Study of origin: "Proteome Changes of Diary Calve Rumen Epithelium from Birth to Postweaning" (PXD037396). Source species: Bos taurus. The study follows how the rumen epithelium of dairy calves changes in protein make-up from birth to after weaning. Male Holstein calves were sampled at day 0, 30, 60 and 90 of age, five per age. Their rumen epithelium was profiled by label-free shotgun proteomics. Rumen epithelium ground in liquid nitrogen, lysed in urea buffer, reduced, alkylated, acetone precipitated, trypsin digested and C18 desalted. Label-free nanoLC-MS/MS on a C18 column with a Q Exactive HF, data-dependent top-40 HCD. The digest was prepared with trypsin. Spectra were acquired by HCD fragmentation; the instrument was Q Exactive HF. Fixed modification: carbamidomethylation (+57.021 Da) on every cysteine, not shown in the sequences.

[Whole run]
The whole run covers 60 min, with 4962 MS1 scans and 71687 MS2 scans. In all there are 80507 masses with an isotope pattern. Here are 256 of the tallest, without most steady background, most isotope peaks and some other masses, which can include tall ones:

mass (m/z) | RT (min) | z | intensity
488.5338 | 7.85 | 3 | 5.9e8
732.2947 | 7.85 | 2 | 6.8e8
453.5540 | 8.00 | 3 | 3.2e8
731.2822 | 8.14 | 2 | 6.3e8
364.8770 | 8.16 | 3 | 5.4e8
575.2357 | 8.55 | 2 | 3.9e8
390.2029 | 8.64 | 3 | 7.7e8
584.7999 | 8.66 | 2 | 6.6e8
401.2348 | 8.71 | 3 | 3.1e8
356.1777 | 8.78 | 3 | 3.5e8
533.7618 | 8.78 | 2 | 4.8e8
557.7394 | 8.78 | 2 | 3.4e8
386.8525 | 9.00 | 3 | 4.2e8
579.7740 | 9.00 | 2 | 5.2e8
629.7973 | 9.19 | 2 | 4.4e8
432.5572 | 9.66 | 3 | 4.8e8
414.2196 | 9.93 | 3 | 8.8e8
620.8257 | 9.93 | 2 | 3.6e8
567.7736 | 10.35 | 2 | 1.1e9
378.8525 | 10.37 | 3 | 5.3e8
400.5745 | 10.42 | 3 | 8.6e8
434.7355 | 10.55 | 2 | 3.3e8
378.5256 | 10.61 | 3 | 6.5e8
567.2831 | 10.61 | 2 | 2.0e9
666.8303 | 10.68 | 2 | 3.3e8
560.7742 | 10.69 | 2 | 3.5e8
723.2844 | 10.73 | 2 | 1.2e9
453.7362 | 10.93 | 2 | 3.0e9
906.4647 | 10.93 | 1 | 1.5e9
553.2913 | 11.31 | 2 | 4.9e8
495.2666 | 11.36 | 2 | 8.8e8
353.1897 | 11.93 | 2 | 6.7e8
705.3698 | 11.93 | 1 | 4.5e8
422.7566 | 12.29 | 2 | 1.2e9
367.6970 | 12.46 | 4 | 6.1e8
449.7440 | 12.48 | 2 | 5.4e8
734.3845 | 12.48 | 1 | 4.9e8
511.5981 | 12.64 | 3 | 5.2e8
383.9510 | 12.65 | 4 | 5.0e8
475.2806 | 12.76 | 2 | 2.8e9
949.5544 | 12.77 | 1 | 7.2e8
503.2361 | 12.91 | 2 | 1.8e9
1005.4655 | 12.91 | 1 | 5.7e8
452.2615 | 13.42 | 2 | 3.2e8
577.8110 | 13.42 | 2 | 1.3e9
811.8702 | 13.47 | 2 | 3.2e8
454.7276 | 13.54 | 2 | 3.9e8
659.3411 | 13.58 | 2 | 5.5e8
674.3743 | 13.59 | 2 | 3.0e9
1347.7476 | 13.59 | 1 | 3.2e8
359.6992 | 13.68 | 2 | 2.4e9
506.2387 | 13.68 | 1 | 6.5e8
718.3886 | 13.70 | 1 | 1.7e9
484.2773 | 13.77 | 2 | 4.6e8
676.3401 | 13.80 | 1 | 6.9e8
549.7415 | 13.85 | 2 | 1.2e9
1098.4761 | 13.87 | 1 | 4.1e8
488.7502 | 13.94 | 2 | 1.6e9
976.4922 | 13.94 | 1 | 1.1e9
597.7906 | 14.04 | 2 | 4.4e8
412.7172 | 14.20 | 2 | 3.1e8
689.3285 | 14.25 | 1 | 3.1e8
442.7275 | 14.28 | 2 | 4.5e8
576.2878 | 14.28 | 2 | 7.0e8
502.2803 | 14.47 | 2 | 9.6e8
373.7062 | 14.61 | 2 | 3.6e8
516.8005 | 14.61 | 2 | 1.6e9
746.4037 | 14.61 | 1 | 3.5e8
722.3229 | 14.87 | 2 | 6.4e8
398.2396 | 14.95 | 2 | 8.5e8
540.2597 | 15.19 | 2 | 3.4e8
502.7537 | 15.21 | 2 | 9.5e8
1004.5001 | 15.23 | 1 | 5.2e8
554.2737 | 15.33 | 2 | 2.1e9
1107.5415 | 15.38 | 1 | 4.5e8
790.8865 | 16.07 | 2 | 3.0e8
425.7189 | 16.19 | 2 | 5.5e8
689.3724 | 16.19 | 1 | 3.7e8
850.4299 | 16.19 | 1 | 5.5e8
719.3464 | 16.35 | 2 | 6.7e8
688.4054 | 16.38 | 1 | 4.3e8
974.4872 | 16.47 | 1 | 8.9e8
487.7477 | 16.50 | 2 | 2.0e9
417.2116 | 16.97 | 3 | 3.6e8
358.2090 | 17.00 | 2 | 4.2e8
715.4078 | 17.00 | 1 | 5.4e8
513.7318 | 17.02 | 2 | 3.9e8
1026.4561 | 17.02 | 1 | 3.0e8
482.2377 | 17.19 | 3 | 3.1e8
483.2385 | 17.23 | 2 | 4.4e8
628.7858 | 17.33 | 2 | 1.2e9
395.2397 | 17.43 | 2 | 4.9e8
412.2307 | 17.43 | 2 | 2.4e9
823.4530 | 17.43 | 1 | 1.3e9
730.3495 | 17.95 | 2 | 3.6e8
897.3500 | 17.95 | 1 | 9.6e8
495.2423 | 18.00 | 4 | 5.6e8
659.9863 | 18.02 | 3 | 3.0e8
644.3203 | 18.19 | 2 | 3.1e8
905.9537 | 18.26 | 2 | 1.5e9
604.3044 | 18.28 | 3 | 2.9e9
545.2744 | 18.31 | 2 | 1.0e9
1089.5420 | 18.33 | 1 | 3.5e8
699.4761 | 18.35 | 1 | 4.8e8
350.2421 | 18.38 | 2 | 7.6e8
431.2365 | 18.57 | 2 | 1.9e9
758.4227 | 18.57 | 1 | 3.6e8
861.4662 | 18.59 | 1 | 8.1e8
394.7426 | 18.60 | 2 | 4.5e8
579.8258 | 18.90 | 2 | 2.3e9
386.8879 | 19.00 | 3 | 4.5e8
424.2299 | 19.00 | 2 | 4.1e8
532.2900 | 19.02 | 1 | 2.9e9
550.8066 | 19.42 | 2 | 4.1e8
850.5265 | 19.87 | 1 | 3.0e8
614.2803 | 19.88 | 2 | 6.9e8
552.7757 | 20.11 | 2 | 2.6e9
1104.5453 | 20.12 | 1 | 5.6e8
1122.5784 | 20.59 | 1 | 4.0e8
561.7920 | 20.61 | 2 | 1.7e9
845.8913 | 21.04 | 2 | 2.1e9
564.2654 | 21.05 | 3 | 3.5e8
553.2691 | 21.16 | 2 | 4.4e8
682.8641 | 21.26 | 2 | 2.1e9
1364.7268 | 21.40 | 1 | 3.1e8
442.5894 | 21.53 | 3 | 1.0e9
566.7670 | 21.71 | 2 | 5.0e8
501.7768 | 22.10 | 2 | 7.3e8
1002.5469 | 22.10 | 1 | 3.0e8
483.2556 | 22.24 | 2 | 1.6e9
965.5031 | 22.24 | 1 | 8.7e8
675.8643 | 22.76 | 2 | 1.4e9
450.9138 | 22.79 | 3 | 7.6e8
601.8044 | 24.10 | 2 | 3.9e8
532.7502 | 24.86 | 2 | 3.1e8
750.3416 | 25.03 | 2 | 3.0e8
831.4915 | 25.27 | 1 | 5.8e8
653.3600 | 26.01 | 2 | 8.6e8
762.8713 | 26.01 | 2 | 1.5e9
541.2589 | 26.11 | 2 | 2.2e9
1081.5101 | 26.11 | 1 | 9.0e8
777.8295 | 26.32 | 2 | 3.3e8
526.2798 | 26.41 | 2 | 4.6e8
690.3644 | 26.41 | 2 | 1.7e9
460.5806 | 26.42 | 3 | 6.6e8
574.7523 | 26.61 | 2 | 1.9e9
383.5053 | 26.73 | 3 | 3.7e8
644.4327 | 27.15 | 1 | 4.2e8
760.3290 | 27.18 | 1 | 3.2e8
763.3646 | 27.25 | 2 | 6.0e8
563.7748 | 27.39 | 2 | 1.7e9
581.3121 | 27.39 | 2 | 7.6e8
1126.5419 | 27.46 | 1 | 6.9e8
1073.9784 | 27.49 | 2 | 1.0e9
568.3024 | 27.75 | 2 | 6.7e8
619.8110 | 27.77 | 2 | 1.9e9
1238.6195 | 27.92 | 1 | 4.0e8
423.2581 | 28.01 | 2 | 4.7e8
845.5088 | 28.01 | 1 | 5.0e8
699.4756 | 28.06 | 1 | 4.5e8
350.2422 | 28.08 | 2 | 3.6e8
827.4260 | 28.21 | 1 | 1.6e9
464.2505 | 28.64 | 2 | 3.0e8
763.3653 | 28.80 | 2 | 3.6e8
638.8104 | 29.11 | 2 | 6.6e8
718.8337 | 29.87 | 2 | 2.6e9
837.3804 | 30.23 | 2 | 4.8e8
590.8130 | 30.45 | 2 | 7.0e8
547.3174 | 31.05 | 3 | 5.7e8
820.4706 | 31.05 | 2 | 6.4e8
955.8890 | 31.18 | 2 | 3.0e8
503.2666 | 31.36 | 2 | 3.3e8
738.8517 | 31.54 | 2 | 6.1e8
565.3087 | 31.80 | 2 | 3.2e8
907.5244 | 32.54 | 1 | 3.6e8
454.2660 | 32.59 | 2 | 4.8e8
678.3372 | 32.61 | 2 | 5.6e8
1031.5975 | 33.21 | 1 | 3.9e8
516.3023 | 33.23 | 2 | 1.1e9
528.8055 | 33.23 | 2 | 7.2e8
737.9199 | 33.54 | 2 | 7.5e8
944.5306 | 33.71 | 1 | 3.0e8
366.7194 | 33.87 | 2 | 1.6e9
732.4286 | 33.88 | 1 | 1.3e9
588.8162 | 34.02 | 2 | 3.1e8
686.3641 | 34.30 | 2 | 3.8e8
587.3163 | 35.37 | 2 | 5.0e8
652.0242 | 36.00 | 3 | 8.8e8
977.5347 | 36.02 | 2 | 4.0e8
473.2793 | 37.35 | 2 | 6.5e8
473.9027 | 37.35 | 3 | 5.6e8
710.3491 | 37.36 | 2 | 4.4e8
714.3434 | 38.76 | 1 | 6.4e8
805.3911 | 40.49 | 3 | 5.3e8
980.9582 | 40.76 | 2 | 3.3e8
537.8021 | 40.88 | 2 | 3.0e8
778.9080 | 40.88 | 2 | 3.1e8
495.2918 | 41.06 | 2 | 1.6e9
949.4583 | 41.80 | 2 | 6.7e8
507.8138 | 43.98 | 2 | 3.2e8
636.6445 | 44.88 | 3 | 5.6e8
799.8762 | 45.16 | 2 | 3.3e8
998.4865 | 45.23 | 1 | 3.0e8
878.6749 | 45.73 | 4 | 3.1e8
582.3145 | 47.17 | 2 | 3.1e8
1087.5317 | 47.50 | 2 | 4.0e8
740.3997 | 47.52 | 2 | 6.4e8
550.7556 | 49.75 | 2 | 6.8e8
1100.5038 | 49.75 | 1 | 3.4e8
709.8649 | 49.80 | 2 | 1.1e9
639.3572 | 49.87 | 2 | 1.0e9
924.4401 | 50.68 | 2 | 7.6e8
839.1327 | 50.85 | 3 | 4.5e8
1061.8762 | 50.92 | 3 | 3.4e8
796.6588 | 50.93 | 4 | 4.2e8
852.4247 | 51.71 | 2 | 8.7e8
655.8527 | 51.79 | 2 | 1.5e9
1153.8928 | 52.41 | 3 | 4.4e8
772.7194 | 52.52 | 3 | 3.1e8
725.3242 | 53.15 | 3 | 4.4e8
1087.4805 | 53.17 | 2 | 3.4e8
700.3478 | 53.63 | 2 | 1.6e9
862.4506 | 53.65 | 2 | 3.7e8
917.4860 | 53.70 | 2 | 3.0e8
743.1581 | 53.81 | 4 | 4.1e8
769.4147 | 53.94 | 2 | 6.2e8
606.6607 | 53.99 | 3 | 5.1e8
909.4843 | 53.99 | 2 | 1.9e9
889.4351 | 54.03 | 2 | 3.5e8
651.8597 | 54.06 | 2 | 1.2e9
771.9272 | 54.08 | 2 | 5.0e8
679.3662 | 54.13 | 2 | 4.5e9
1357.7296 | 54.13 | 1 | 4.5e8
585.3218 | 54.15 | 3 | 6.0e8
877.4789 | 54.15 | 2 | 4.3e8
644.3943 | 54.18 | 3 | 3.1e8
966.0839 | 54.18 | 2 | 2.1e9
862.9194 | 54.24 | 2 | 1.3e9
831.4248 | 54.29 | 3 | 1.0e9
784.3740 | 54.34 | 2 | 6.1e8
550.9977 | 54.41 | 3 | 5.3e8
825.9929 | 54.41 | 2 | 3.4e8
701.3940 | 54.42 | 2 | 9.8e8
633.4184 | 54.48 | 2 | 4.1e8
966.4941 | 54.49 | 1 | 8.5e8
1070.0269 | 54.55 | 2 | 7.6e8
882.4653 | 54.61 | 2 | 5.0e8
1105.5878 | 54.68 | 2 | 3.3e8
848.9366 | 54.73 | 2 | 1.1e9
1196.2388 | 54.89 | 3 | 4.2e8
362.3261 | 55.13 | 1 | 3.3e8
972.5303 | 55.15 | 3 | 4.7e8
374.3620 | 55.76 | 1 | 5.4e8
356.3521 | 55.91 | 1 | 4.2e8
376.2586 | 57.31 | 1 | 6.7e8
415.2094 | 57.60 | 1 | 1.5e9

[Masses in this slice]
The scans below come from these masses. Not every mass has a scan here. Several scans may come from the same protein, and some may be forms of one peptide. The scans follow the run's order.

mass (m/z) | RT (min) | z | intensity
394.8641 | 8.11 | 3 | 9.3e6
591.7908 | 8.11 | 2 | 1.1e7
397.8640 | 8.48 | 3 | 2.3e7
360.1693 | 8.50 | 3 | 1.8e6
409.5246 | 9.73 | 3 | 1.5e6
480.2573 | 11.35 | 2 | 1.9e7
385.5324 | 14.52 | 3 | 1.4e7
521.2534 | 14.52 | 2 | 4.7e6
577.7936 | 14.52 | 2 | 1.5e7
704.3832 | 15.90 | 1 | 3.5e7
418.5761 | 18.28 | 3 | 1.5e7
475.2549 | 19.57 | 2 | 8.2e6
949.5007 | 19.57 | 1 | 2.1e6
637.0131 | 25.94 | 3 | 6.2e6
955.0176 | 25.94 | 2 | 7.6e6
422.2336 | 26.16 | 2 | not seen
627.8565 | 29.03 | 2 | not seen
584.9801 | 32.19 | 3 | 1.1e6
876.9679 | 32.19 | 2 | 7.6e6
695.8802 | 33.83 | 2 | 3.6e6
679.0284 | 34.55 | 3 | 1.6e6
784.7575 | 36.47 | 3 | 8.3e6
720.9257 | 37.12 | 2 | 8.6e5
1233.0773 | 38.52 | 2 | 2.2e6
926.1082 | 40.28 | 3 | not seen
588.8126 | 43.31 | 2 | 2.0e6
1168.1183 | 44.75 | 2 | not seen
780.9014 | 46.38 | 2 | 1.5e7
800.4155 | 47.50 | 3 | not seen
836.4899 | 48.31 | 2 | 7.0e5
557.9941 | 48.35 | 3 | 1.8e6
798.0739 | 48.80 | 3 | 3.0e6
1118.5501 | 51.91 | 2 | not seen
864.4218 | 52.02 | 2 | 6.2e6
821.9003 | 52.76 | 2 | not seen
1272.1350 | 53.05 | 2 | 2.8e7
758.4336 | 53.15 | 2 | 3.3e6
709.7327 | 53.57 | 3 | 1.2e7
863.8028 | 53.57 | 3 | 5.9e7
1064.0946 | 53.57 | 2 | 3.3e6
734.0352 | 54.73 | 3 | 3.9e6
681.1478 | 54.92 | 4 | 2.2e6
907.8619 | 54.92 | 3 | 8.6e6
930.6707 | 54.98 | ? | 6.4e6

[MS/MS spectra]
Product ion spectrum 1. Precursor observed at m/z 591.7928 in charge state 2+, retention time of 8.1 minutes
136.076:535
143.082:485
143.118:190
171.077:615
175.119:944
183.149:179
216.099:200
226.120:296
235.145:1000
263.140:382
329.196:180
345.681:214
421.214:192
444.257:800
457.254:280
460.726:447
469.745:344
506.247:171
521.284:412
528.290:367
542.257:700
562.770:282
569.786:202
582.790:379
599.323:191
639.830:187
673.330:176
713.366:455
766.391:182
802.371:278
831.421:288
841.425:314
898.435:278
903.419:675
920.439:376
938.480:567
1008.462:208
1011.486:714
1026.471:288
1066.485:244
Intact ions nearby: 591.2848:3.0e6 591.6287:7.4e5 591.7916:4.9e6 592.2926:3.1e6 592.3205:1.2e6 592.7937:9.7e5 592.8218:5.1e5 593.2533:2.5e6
Best hit: VYTEEETRR
Est. probability: 99%
Peaks accounted for:
175.119	y1
345.681	y5²⁺
920.439	y7
460.726	y7²⁺
542.257	y8²⁺
263.140	b2
1008.462	b8
673.330	y5-NH3
802.371	y6-NH3
903.419	y7-NH3
1066.485	y8-NH3
235.145	a2
582.790	prec-H2O²⁺
136.076	immonium Y

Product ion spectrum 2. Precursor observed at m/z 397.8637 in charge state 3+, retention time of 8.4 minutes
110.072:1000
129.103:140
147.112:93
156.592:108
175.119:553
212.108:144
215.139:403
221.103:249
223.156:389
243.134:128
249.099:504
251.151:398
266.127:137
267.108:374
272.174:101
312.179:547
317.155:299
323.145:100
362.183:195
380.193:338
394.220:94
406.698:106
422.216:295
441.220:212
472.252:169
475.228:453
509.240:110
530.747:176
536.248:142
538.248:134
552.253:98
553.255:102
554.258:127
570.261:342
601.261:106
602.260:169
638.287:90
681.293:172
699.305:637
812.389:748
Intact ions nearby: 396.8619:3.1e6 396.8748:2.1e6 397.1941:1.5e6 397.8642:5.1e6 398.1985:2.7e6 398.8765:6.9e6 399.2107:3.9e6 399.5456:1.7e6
Best hit: LEHLEEEHR
Est. probability: 99%
Peaks accounted for:
175.119	y1
312.179	y2
156.592	y2²⁺
441.220	y3
570.261	y4
699.305	y5
812.389	y6
406.698	y6²⁺
475.228	y7²⁺
317.155	y7³⁺
243.134	b2
380.193	b3
509.240	b8²⁺
212.108	y3-H2O²⁺
552.253	y4-H2O
681.293	y5-H2O
530.747	y8-H2O²⁺
362.183	b3-H2O
215.139	a2
223.156	int(HL-CO)
249.099	int(EH-H2O)
251.151	int(HL)
267.108	int(EH)
110.072	immonium H

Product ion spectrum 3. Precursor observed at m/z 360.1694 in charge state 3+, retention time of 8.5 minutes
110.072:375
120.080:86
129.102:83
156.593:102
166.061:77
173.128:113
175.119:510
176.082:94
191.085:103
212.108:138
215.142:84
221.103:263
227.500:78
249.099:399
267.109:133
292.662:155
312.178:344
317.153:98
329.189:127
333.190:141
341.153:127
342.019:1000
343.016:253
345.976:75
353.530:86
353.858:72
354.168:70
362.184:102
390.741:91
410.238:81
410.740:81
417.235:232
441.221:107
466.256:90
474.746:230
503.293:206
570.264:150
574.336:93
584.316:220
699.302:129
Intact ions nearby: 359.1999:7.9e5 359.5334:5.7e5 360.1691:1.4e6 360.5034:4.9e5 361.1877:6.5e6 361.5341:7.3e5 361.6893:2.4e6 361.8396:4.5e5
Compared with scan 2, the neutral mass is about 113.08 Da lighter. The two peak together, so the shorter may have broken off the longer in the ion source. Recurring here: scan 2's y1, y2, y2²⁺, y3, y4, y5 and y7³⁺. Shifted by that mass: that scan's b3 to 267.109 (b2 here).
Best hit: EHLEEEHR
Est. probability: 99%
Peaks accounted for:
175.119	y1
312.178	y2
156.593	y2²⁺
441.221	y3
570.264	y4
699.302	y5
317.153	y7³⁺
267.109	b2
212.108	y3-H2O²⁺
341.153	y5-H2O²⁺
249.099	b2-H2O
362.184	b3-H2O
354.168	prec-H2O³⁺
110.072	immonium H

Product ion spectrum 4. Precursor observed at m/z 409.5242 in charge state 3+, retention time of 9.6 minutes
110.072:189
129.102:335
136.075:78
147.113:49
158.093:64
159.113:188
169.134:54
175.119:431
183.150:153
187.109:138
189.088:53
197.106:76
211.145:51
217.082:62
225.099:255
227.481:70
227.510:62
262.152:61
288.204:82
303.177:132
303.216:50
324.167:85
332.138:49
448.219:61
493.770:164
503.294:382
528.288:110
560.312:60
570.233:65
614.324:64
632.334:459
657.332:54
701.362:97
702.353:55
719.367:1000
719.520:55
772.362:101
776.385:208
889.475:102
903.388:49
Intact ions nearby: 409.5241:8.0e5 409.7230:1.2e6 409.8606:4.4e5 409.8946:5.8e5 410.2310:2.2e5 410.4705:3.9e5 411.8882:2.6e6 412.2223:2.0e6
Best hit: SHVMDEAT(-18.01)AQR
Est. probability: 75%
Not ruled out: SHVMDE(-18.01)ATAQR (prob. 10%)
Too few site-determining ions to place the modification firmly.
Peaks accounted for, assuming the first:
175.119	y1
303.177	y2
528.288	y5
657.332	y6
772.362	y7
903.388	y8
225.099	b2
324.167	b3
570.233	b5
158.093	y1-NH3
197.106	a2
110.072	immonium H

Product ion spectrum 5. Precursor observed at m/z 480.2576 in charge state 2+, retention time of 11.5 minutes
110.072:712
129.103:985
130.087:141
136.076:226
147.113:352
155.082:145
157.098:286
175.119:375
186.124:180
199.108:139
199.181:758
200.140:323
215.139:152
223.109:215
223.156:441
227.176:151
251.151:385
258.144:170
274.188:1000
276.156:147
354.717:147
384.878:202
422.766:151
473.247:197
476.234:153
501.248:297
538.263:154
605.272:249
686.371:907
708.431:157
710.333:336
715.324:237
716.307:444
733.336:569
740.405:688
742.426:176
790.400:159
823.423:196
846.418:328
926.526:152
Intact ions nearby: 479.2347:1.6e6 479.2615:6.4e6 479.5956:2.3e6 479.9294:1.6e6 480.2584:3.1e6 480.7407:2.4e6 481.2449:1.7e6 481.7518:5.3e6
Best hit: LLQEEAEK
Est. probability: 99%
Peaks accounted for:
147.113	y1
276.156	y2
476.234	y4
605.272	y5
733.336	y6
846.418	y7
227.176	b2
129.103	y1-H2O
130.087	y1-NH3
258.144	y2-H2O
715.324	y6-H2O
716.307	y6-NH3
199.181	a2

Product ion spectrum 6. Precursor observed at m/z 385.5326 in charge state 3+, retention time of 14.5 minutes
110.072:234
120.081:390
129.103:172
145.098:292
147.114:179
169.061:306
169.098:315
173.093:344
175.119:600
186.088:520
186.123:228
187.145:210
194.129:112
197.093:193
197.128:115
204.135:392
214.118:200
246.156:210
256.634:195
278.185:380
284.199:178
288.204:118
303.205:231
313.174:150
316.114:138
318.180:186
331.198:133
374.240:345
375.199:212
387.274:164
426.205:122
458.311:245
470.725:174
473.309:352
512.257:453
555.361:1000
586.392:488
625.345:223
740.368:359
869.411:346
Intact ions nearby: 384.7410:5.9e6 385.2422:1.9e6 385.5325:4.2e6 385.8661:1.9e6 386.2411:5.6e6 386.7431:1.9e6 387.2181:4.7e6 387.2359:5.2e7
Best hit: LTAEDLHEAR
Est. probability: 99%
Peaks accounted for:
175.119	y1
246.156	y2
375.199	y3
512.257	y4
256.634	y4²⁺
625.345	y5
313.174	y5²⁺
740.368	y6
869.411	y7
470.725	y8²⁺
426.205	y7-H2O²⁺
197.128	b2-H2O
187.145	a2
316.114	int(AED)
110.072	immonium H

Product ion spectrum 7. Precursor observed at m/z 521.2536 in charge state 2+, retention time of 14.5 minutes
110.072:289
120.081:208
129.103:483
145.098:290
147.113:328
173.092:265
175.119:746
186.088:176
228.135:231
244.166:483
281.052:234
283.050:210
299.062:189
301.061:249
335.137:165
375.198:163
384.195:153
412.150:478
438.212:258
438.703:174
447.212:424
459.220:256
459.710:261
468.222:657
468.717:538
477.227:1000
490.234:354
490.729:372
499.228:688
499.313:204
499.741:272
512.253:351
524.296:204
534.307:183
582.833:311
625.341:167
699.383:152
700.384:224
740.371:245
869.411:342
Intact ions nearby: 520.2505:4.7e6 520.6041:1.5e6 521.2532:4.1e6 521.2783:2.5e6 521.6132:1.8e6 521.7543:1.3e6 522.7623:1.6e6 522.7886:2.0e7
Relative to scan 6, the neutral mass is about 113.08 Da lighter. The two peak together, so the shorter may have broken off the longer in the ion source. Shared peaks include scan 6's y1, y3, y4, y5, y6 and y7.
Best hit: TAEDLHEAR
Est. probability: 99%
Peaks accounted for:
175.119	y1
375.198	y3
512.253	y4
625.341	y5
740.371	y6
869.411	y7
173.092	b2
145.098	a2
110.072	immonium H

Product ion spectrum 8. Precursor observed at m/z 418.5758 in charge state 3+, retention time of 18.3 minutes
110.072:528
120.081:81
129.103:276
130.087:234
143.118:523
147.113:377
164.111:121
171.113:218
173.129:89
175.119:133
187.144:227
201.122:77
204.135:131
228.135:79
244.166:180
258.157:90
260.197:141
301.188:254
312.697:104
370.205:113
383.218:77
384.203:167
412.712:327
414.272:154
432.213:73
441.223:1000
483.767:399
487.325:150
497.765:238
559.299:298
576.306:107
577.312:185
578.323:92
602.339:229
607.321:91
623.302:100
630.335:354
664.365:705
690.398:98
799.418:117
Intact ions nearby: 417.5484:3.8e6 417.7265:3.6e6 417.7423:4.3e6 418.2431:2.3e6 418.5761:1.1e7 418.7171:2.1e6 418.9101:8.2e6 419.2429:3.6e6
Best hit: none found

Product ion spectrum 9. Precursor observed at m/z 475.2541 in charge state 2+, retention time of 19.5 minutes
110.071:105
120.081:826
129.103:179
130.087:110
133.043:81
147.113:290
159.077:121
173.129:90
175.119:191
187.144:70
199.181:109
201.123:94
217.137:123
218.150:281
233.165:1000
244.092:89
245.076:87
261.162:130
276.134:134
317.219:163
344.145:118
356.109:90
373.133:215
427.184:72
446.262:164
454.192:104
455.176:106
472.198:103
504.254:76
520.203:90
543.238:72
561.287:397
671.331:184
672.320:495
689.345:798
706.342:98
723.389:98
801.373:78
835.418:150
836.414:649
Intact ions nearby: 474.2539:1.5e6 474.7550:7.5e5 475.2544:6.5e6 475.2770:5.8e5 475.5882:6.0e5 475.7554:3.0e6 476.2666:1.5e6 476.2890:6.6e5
Best hit: LFQDEVAK
Est. probability: 99%
Peaks accounted for:
147.113	y1
218.150	y2
317.219	y3
446.262	y4
561.287	y5
689.345	y6
836.414	y7
261.162	b2
129.103	y1-H2O
130.087	y1-NH3
201.123	y2-NH3
671.331	y6-H2O
672.320	y6-NH3
233.165	a2
244.092	int(QD)
245.076	int(DE)
276.134	int(FQ)
344.145	int(DEV)
373.133	int(QDE)
520.203	int(FQDE)
120.081	immonium F

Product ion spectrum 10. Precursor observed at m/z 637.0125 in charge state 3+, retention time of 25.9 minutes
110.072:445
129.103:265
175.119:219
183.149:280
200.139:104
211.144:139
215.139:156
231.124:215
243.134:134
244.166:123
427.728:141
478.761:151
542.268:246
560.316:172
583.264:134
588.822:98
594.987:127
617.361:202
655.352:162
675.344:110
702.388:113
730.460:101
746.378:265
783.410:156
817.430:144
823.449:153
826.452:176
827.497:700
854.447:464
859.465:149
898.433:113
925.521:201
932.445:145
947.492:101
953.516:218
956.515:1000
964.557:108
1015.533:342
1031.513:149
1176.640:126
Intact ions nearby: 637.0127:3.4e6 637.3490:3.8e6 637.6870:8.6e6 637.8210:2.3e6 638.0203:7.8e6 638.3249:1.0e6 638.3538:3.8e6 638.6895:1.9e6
Best hit: RQEQIQAVPLADSQAVR
Est. probability: 99%
Peaks accounted for:
175.119	y1
560.316	y5
675.344	y6
746.378	y7
859.465	y8
956.515	y9
478.761	y9²⁺
542.268	b4
655.352	b5
783.410	b6
854.447	b7
427.728	b7²⁺
953.516	b8
826.452	a7
925.521	a8
183.149	int(PL-CO)
211.144	int(PL)

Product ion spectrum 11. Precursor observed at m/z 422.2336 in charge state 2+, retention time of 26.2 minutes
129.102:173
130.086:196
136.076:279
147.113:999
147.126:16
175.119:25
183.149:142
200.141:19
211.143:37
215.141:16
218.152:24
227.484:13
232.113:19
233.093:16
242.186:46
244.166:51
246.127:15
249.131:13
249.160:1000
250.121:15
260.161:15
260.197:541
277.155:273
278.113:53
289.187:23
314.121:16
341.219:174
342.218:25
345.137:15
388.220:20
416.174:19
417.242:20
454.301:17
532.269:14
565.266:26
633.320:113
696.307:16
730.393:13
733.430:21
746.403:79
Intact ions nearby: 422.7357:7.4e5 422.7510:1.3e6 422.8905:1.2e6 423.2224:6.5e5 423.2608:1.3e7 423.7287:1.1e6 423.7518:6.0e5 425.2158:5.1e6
Best hit: PLTDQAAK
Est. probability: 99%
Peaks accounted for:
147.113	y1
218.152	y2
289.187	y3
417.242	y4
532.269	y5
633.320	y6
746.403	y7
211.143	b2
129.102	y1-H2O
130.086	y1-NH3
200.141	y2-H2O
183.149	a2
345.137	int(TDQ)
416.174	int(TDQA)

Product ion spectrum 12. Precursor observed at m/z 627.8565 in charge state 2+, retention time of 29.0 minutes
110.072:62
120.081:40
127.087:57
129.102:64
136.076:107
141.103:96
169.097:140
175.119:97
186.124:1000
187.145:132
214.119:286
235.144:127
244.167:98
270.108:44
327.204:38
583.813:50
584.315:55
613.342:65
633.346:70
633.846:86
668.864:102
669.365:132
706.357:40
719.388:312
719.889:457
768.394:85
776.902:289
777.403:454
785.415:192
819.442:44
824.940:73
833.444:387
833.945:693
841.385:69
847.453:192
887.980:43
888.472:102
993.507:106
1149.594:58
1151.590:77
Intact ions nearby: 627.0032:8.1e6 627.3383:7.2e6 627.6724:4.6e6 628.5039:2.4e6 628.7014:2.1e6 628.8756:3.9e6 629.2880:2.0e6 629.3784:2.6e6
Best hit: KDLIPAEEALR
Est. probability: 60%
Peaks accounted for:
175.119	y1
785.415	y7
768.394	y7-NH3

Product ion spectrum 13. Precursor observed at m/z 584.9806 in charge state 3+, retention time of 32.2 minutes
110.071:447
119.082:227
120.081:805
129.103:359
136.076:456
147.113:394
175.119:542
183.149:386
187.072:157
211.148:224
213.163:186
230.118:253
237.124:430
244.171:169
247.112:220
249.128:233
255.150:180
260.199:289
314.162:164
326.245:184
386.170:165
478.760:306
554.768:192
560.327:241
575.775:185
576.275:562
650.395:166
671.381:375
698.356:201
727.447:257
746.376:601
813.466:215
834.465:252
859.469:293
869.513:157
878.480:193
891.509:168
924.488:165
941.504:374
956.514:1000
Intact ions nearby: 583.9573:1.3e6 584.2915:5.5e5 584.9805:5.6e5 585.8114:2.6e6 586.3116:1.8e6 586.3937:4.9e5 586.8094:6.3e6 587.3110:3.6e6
Against scan 10, this peptide measures about 156.10 Da lighter. Recurring here: that scan's y1, y7, y8, y9 and y9²⁺. Moved by the same mass: that scan's b4 to 386.170 (b3 here), b7 to 698.356 (b6 here).
Best hit: QEQIQAVPLADSQAVR
Est. probability: 90%
Peaks accounted for:
175.119	y1
746.376	y7
859.469	y8
956.514	y9
478.760	y9²⁺
386.170	b3
698.356	b6
230.118	a2

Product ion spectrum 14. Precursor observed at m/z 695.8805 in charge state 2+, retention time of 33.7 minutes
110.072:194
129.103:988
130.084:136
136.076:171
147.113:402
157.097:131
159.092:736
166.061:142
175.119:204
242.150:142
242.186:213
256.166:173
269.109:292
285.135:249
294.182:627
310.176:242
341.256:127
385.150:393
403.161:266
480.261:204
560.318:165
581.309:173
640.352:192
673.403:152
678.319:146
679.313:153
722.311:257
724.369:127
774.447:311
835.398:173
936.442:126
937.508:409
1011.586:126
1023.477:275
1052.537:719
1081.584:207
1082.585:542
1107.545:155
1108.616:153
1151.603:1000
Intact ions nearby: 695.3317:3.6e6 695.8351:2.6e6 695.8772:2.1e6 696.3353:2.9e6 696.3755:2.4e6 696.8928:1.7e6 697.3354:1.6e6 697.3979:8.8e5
Best hit: GRVPLLAVCDYK
Est. probability: 60%
Peaks accounted for:
147.113	y1
310.176	y2
1081.584	b10
129.103	y1-H2O
130.084	y1-NH3
136.076	immonium Y

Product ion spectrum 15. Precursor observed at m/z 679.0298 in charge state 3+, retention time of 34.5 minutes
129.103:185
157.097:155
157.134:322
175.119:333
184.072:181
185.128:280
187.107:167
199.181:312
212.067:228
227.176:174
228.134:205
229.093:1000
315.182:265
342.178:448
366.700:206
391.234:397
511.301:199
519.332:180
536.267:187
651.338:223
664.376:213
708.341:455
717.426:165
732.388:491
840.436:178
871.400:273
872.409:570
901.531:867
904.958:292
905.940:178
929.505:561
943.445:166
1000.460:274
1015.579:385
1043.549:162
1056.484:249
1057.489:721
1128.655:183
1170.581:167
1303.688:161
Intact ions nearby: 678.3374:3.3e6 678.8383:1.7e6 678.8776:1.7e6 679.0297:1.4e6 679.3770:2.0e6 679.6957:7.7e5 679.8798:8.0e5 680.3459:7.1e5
Best hit: LLEAQIATGGVIDPVHSHR with a sodium ion in place of a proton (+21.982 Da) (unlocalised)
Est. probability: 40%
Peaks accounted for:
175.119	y1
536.267	y4
732.388	y6
366.700	y6²⁺
840.436	y16²⁺
904.958	y17²⁺
227.176	b2
1303.688	b13
199.181	a2

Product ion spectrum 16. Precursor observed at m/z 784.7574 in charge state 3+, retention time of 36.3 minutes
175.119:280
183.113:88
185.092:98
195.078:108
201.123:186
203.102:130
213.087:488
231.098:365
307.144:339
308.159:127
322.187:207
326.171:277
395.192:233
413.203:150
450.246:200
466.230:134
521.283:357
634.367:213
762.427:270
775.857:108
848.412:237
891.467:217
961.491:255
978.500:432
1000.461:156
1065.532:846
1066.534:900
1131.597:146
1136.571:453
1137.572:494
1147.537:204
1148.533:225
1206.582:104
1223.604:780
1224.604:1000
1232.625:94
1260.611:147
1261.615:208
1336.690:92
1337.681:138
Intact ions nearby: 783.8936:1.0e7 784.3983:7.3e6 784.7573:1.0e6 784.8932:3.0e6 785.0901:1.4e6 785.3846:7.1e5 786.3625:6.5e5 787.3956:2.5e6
Best hit: QKVPAQQLQEAGILSTEEVQR
Est. probability: 60%
Peaks accounted for:
175.119	y1
848.412	y7
961.491	y8
1131.597	y10
634.367	b6-H2O
762.427	b7-H2O
Probably co-isolated: ETISASSEQLAQFR (2+), giving b2 231.098, y2 322.187, y3 450.246, y4 521.283, y7 891.467, y8 978.500, y9 1065.532, y10 1136.571, y11 1223.604, y12 1336.690

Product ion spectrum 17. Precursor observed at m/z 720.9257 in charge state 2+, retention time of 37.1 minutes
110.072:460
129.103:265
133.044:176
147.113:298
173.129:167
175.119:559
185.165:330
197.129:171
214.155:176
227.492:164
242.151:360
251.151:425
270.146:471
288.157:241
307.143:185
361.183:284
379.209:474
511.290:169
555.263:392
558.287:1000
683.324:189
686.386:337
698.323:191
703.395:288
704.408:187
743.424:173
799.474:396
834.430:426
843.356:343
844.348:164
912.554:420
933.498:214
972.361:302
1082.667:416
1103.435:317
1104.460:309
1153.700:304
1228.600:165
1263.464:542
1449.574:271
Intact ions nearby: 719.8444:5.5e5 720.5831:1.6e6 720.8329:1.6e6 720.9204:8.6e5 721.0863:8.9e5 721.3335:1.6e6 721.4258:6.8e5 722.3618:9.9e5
Best hit: SSIAGLLLKPANEK
Est. probability: 99%
Peaks accounted for:
147.113	y1
558.287	y5
686.386	y6
799.474	y7
912.554	y8
1082.667	y10
1153.700	y11
288.157	b3
129.103	y1-H2O
270.146	b3-H2O
511.290	b6-H2O
242.151	int(IAG)

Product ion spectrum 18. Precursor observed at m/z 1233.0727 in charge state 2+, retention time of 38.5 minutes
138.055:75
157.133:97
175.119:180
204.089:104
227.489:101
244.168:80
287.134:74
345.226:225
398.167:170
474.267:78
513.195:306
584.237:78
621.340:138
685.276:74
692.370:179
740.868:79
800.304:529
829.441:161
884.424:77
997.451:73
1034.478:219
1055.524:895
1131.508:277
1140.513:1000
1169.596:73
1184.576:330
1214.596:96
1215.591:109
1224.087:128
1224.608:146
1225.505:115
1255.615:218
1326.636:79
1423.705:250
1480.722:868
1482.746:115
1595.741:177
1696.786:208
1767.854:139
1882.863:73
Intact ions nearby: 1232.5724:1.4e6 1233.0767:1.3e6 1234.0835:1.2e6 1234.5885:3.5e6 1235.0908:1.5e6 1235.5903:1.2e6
Best hit: ALPN(+0.98)GQDATDGPAAEPEHAFEGLR selected as M+1
Est. probability: 90%
Peaks accounted for:
175.119	y1
345.226	y3
474.267	y4
621.340	y5
692.370	y6
829.441	y7
1055.524	y9
1184.576	y10
1255.615	y11
1326.636	y12
1423.705	y13
1480.722	y14
740.868	y14²⁺
1595.741	y15
1696.786	y16
1767.854	y17
884.424	y17²⁺
1882.863	y18
1034.478	y20²⁺
1140.513	y22²⁺
997.451	y19-NH3²⁺
1131.508	y22-H2O²⁺
157.133	a2
398.167	int(PN(+0.98)GQ)
513.195	int(PN(+0.98)GQD)
584.237	int(PN(+0.98)GQDA)

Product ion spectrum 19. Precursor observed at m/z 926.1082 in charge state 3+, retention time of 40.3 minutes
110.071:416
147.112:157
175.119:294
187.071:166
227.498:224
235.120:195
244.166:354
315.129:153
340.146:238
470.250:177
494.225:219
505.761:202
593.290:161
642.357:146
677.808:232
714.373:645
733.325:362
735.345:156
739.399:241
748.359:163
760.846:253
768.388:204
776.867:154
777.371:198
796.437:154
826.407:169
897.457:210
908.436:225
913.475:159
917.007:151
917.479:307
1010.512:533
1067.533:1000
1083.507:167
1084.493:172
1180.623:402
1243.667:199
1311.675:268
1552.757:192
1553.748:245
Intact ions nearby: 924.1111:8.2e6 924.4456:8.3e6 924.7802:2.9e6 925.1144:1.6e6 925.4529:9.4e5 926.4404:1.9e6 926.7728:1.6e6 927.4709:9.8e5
Best hit: (-17.03)-QVEATVHKGDECQMLGPAQPFHWK
Est. probability: 90%
Peaks accounted for:
147.112	y1
470.250	y3
714.373	y5
913.475	y7
1010.512	y8
505.761	y8²⁺
1067.533	y9
1180.623	y10
1311.675	y11
1083.507	y18²⁺
340.146	b3
748.359	b7
733.325	b13²⁺
494.225	b5-H2O
593.290	b6-H2O
110.071	immonium H

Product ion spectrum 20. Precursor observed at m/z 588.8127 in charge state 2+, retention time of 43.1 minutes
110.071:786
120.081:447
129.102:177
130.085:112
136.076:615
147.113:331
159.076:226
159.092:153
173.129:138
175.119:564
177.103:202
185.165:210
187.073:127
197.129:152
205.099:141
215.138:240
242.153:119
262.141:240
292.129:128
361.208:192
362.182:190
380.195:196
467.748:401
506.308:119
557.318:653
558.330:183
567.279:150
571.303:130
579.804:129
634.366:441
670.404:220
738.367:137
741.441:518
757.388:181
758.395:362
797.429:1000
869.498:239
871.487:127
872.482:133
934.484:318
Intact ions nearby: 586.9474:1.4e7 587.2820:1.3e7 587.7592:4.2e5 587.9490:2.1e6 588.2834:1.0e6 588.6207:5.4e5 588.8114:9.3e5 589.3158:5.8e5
Best hit: ELHYQAFLR
Est. probability: 99%
Peaks accounted for:
175.119	y1
506.308	y4
634.366	y5
797.429	y6
934.484	y7
467.748	y7²⁺
380.195	b3
362.182	b3-H2O
215.138	a2
579.804	prec-H2O²⁺
292.129	int(YQ)
110.071	immonium H
120.081	immonium F
136.076	immonium Y

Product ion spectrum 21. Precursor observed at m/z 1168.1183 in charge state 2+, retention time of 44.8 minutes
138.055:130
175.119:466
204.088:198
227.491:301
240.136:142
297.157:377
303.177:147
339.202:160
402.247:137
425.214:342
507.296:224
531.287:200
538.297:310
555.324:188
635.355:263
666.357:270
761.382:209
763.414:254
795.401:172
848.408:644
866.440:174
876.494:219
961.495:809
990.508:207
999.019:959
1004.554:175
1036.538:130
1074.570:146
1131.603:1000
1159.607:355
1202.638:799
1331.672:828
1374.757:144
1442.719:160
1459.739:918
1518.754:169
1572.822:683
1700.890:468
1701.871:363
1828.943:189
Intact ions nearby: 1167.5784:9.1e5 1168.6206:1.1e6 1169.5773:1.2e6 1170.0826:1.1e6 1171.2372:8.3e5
Best hit: (-17.03)-QKVPAQQLQEAGILSTEEVQR
Est. probability: 99%
Peaks accounted for:
175.119	y1
303.177	y2
402.247	y3
531.287	y4
761.382	y6
848.408	y7
961.495	y8
1074.570	y9
1131.603	y10
1202.638	y11
1331.672	y12
666.357	y12²⁺
1459.739	y13
1572.822	y14
1700.890	y15
1828.943	y16
999.019	y18²⁺
240.136	b2
339.202	b3
507.296	b5
635.355	b6
763.414	b7
876.494	b8
1004.554	b9
1374.757	b13
1442.719	y13-NH3
990.508	y18-NH3²⁺
1159.607	prec-NH3²⁺
297.157	int(PAQ)
425.214	int(PAQQ)
538.297	int(PAQQL)

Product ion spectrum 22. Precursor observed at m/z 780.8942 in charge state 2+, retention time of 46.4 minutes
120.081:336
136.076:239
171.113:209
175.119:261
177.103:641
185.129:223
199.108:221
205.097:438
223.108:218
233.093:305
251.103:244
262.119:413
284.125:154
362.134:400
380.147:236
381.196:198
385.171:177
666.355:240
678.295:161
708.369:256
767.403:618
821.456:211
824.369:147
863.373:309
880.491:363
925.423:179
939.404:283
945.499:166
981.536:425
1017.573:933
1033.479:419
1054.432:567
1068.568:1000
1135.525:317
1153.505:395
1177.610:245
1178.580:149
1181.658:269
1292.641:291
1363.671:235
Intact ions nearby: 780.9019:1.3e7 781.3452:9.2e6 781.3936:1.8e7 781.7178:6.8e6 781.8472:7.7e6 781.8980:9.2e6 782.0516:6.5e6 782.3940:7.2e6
Best hit: YSELSTLTSQYIR
Est. probability: 90%
Peaks accounted for:
175.119	y1
666.355	y5
767.403	y6
880.491	y7
981.536	y8
1068.568	y9
1181.658	y10
251.103	b2
380.147	b3
233.093	b2-H2O
362.134	b3-H2O
223.108	a2
136.076	immonium Y
Probably co-isolated: GFGFVDFNSEEDAK (2+), giving b2 205.097, b3 262.119, y6 678.295, y8 939.404, y9 1054.432, y10 1153.505

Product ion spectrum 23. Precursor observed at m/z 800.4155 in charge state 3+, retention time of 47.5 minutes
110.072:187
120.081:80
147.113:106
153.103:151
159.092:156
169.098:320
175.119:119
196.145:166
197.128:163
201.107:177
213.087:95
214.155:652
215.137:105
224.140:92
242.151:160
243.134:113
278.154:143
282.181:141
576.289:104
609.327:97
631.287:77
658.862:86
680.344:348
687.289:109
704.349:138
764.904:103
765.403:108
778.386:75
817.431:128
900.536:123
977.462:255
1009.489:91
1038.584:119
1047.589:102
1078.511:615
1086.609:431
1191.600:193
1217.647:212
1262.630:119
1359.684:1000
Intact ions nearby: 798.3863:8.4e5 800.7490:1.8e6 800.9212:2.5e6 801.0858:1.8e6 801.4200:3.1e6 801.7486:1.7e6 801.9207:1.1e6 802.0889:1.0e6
Best hit: LEAQHQALVTLWHQLHTDMK
Est. probability: 90%
Peaks accounted for:
147.113	y1
278.154	y2
631.287	y5
1009.489	y8
243.134	b2
778.386	b7
215.137	a2
110.072	immonium H
159.092	immonium W

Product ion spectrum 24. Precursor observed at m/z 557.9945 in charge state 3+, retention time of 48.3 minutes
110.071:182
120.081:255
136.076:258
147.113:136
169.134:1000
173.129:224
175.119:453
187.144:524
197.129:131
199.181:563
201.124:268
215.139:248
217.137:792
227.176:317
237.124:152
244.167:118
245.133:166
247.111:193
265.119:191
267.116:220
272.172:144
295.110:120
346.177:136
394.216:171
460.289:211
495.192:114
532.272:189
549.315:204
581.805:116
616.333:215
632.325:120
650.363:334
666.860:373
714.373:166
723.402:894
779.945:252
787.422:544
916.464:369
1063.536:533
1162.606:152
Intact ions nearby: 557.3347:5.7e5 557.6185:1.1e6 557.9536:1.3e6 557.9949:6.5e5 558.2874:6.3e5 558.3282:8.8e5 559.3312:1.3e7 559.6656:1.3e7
Best hit: IIITIVEEVETTRR
Est. probability: 90%
Peaks accounted for:
175.119	y1
616.333	y10²⁺
666.860	y11²⁺
723.402	y12²⁺
779.945	y13²⁺
227.176	b2
199.181	a2
Probably co-isolated: IMYTVFEHTFQVR (3+), giving b2 245.133, y4 549.315, y5 650.363, y6 787.422, y7 916.464, y8 1063.536, y9 1162.606

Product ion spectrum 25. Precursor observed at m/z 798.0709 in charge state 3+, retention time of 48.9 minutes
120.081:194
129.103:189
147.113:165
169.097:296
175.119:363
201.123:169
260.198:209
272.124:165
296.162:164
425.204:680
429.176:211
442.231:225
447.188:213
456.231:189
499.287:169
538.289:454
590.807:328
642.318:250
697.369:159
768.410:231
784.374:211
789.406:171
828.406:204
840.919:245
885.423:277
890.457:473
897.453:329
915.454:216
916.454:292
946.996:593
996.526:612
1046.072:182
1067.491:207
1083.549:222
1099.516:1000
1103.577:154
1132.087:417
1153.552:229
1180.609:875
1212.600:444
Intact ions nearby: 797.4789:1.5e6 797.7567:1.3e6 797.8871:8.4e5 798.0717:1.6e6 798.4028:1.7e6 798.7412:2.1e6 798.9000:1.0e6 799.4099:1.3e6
Best hit: RLDGAEWGVDLPSVEAQLGSHR
Est. probability: 99%
Peaks accounted for:
175.119	y1
456.231	y4
697.369	y6
768.410	y7
897.453	y8
996.526	y9
1083.549	y10
1180.609	y11
590.807	y11²⁺
642.318	b6
828.406	b7
885.423	b8
1099.516	b10
1212.600	b11
272.124	int(GVD)
442.231	int(EAQL)

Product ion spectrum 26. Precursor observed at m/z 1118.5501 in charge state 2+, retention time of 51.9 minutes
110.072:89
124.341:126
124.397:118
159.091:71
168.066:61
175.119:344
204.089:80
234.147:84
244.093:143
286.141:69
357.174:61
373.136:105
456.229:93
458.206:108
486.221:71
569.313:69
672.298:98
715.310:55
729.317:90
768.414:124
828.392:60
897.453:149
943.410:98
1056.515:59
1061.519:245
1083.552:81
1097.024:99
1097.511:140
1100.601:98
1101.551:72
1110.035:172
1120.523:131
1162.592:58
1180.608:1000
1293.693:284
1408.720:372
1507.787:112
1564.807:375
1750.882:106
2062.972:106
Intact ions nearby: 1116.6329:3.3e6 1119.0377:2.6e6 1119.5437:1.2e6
Relative to scan 25, the neutral mass is about 156.11 Da lighter. Shared peaks include scan 25's y1, y4, y7, y8, y10 and y11. Moved by the same mass: scan 25's b6 to 486.221 (b5 here), b7 to 672.298 (b6 here), b8 to 729.317 (b7 here), b10 to 943.410 (b9 here), b11 to 1056.515 (b10 here).
Best hit: LDGAEWGVDLPSVEAQLGSHR
Est. probability: 99%
Peaks accounted for:
175.119	y1
456.229	y4
569.313	y5
768.414	y7
897.453	y8
1083.552	y10
1180.608	y11
1293.693	y12
1408.720	y13
1507.787	y14
1564.807	y15
1750.882	y16
286.141	b3
357.174	b4
486.221	b5
672.298	b6
729.317	b7
828.392	b8
943.410	b9
1056.515	b10
1162.592	y11-H2O
1110.035	prec-NH3²⁺
244.093	int(DGA)
373.136	int(DGAE)
458.206	int(WGVD)
110.072	immonium H
159.091	immonium W

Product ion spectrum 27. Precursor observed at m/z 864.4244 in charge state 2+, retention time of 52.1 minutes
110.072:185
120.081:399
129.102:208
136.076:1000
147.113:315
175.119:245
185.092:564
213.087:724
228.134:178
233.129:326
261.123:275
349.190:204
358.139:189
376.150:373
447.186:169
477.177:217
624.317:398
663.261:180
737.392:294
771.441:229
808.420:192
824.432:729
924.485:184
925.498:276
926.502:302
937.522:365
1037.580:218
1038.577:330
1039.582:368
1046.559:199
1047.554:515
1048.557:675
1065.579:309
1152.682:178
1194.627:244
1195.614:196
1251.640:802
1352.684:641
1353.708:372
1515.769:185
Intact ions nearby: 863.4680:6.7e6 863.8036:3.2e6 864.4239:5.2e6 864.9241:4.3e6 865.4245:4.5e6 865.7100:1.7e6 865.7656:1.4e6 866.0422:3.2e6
Best hit: DPYTGEQISLFQAMK
Est. probability: 99%
Peaks accounted for:
147.113	y1
349.190	y3
624.317	y5
737.392	y6
824.432	y7
937.522	y8
1065.579	y9
1194.627	y10
1251.640	y11
1352.684	y12
1515.769	y13
213.087	b2
376.150	b3
663.261	b6
129.102	y1-H2O
261.123	y2-NH3
1047.554	y9-H2O
1048.557	y9-NH3
358.139	b3-H2O
185.092	a2
120.081	immonium F
136.076	immonium Y

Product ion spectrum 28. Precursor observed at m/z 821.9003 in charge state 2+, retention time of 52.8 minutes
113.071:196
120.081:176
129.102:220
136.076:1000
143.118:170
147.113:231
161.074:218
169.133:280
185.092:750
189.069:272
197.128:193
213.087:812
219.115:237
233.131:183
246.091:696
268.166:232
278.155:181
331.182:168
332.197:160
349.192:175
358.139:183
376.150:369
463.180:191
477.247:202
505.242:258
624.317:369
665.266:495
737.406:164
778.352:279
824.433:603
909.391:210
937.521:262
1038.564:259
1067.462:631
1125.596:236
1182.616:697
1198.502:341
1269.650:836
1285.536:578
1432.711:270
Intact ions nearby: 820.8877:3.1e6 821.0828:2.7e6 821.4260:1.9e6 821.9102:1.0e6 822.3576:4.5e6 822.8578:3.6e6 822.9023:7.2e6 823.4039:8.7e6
Best hit: unassigned

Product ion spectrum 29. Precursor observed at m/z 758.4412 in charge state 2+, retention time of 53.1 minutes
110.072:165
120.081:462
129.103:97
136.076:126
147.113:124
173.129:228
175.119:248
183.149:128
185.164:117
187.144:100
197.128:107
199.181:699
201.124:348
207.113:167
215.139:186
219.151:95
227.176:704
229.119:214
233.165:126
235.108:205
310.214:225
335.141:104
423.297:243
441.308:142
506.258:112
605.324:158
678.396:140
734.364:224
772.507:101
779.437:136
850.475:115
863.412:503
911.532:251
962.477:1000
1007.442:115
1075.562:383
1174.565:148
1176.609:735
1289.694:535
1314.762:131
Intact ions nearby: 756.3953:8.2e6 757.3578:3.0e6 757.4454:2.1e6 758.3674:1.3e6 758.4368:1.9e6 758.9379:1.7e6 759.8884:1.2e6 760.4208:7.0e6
Best hit: IIITIVEEVETTR
Est. probability: 99%
Peaks accounted for:
175.119	y1
506.258	y4
605.324	y5
734.364	y6
863.412	y7
962.477	y8
1075.562	y9
1176.609	y10
1289.694	y11
227.176	b2
441.308	b4
423.297	b4-H2O
199.181	a2
187.144	int(IT-CO)
197.128	int(IT-H2O)
201.124	int(VE-CO)
215.139	int(IT)
229.119	int(VE)

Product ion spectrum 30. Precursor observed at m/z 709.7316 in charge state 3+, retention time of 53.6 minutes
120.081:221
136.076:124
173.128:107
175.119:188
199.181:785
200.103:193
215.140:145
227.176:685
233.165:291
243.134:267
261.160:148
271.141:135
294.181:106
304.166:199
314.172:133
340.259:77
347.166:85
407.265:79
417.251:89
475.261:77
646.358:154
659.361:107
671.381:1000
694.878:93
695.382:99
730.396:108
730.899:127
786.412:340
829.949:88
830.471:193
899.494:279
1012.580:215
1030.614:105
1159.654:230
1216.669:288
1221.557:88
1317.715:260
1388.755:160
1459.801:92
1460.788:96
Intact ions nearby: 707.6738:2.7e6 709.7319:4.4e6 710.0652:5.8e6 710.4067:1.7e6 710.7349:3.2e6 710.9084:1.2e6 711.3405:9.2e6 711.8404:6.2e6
Best hit: LLLEAQAATGFLLDPVKGDR
Est. probability: 99%
Peaks accounted for:
175.119	y1
347.166	y3
475.261	y4
671.381	y6
786.412	y7
899.494	y8
1012.580	y9
1159.654	y10
1216.669	y11
1317.715	y12
659.361	y12²⁺
1388.755	y13
694.878	y13²⁺
1459.801	y14
730.396	y14²⁺
829.949	y16²⁺
227.176	b2
340.259	b3
199.181	a2
200.103	int(AQ)
215.140	int(LE-CO)
233.165	int(FL-CO)
243.134	int(LE)
261.160	int(FL)
271.141	int(AQA)
314.172	int(LEA)
120.081	immonium F
695.382	y13²⁺ 13C
730.899	y14²⁺ 13C

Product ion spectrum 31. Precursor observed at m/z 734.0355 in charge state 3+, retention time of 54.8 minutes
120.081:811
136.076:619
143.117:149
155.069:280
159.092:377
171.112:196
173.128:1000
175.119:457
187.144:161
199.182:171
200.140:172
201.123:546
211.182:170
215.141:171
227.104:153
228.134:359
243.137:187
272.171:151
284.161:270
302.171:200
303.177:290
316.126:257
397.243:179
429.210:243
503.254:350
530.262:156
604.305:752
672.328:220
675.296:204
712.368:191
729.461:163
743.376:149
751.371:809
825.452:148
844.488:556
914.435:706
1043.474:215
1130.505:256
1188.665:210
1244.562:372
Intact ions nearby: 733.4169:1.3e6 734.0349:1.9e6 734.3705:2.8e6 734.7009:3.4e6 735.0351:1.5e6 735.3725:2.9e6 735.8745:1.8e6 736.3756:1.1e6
Best hit: TVTIWELINSEYFTAEQR
Est. probability: 99%
Peaks accounted for:
175.119	y1
303.177	y2
503.254	y4
604.305	y5
751.371	y6
914.435	y7
1043.474	y8
1130.505	y9
1244.562	y10
201.123	b2
302.171	b3
284.161	b3-H2O
397.243	b4-H2O
712.368	b6-H2O
825.452	b7-H2O
173.128	a2
200.140	int(IN-CO)
228.134	int(IN)
316.126	int(WE)
429.210	int(IWE)
530.262	int(TIWE)
120.081	immonium F
136.076	immonium Y
159.092	immonium W

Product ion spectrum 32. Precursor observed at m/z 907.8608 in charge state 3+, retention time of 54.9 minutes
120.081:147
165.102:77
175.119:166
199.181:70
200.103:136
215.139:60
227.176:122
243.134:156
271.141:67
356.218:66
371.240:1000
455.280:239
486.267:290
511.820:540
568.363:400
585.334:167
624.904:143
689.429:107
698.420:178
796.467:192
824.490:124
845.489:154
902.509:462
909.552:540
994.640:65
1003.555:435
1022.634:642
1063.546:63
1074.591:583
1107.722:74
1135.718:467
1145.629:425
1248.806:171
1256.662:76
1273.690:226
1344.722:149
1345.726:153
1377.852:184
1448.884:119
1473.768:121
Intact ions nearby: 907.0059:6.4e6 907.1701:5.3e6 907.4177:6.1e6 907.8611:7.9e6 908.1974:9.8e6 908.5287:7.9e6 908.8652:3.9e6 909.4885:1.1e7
Best hit: GLLRPSTAILLLEAQAATGFLVDPVR
Est. probability: 99%
Peaks accounted for:
175.119	y1
371.240	y3
486.267	y4
585.334	y5
698.420	y6
845.489	y7
902.509	y8
1003.555	y9
1074.591	y10
1145.629	y11
1273.690	y12
1344.722	y13
1473.768	y14
796.467	b8
909.552	b9
455.280	b9²⁺
1022.634	b10
511.820	b10²⁺
1135.718	b11
568.363	b11²⁺
1248.806	b12
624.904	b12²⁺
1377.852	b13
689.429	b13²⁺
1448.884	b14
824.490	b16²⁺
1256.662	y12-NH3
994.640	a10
1107.722	a11
199.181	int(LL-CO)
200.103	int(AQ)
215.139	int(LE-CO)
227.176	int(LL)
243.134	int(LE)
271.141	int(AQA)
356.218	int(LLE)
120.081	immonium F
1345.726	y13 13C

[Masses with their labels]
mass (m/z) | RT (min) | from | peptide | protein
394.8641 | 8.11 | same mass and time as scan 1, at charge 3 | VYTEEETRR | PLEC
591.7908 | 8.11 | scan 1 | VYTEEETRR | PLEC
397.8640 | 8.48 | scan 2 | LEHLEEEHR | PLEC
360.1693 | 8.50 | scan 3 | EHLEEEHR | PLEC
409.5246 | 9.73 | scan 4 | SHVMDEAT(-18.01)AQR (site uncertain) | PLEC
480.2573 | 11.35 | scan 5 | LLQEEAEK | PLEC
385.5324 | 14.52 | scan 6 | LTAEDLHEAR | PLEC
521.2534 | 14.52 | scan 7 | TAEDLHEAR | PLEC
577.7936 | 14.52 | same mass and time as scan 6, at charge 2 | LTAEDLHEAR | PLEC
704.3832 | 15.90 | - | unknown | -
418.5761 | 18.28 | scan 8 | unknown | -
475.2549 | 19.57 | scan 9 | LFQDEVAK | PLEC
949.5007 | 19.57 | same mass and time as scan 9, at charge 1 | LFQDEVAK | PLEC
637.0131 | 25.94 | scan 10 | RQEQIQAVPLADSQAVR | PLEC
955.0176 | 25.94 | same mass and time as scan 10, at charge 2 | RQEQIQAVPLADSQAVR | PLEC
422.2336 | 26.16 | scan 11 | PLTDQAAK | PLEC
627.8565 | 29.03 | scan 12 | KDLIPAEEALR (uncertain) | PLEC, if the peptide is right
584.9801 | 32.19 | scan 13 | QEQIQAVPLADSQAVR | PLEC
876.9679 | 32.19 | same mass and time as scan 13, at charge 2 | QEQIQAVPLADSQAVR | PLEC
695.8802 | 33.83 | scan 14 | GRVPLLAVCDYK (uncertain) | PLEC, if the peptide is right
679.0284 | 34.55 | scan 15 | LLEAQIATGGVIDPVHSHR, carrying a sodium ion in place of a proton (+21.982 Da) at an undetermined site (only a guess) | PLEC, if the peptide is right
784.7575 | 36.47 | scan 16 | QKVPAQQLQEAGILSTEEVQR (uncertain) | PLEC, if the peptide is right
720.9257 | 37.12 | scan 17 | SSIAGLLLKPANEK | PLEC
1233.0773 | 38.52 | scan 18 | ALPN(+0.98)GQDATDGPAAEPEHAFEGLR selected as M+1 | PLEC
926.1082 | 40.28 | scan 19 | (-17.03)-QVEATVHKGDECQMLGPAQPFHWK | PLEC
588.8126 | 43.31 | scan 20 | ELHYQAFLR | PLEC
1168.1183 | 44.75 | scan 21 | (-17.03)-QKVPAQQLQEAGILSTEEVQR | PLEC
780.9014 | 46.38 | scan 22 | YSELSTLTSQYIR | PLEC
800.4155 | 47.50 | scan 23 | LEAQHQALVTLWHQLHTDMK | PLEC
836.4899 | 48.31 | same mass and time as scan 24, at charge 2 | IIITIVEEVETTRR | PLEC
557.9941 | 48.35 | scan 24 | IIITIVEEVETTRR | PLEC
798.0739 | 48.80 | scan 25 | RLDGAEWGVDLPSVEAQLGSHR | PLEC
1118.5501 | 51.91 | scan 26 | LDGAEWGVDLPSVEAQLGSHR | PLEC
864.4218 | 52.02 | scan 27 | DPYTGEQISLFQAMK | PLEC
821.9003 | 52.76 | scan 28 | unknown | -
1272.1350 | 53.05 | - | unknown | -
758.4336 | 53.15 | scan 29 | IIITIVEEVETTR | PLEC
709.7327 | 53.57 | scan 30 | LLLEAQAATGFLLDPVKGDR | PLEC
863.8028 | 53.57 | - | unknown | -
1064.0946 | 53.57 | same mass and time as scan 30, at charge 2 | LLLEAQAATGFLLDPVKGDR | PLEC
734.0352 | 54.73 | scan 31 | TVTIWELINSEYFTAEQR | PLEC
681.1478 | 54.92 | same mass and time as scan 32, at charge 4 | GLLRPSTAILLLEAQAATGFLVDPVR | PLEC
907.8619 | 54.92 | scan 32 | GLLRPSTAILLLEAQAATGFLVDPVR | PLEC
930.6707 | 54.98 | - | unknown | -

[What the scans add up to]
- Scans 1, 2, 3, 4, 5, 6, 7, 9, 10, 11, 13, 17, 18, 19, 20, 21, 22, 23, 24, 25, 26, 27, 29, 30, 31 and 32: 26 peptides of Plectin (PLEC, A0A3Q1NIP5). These scans cover residues 522-543, 801-824, 856-875, 914-922, 1242-1258, 1336-1348, 2278-2285, 2532-2539, 2611-2619, 2638-2682, 2707-2720, 2790-2804, 2894-2901, 2932-2949, 3298-3311, 3389-3414, 3568-3576, 3658-3667, 3733-3752 and 3911-3921 of its 4558 residues. Scans 12, 14, 15 and 16 may belong here too.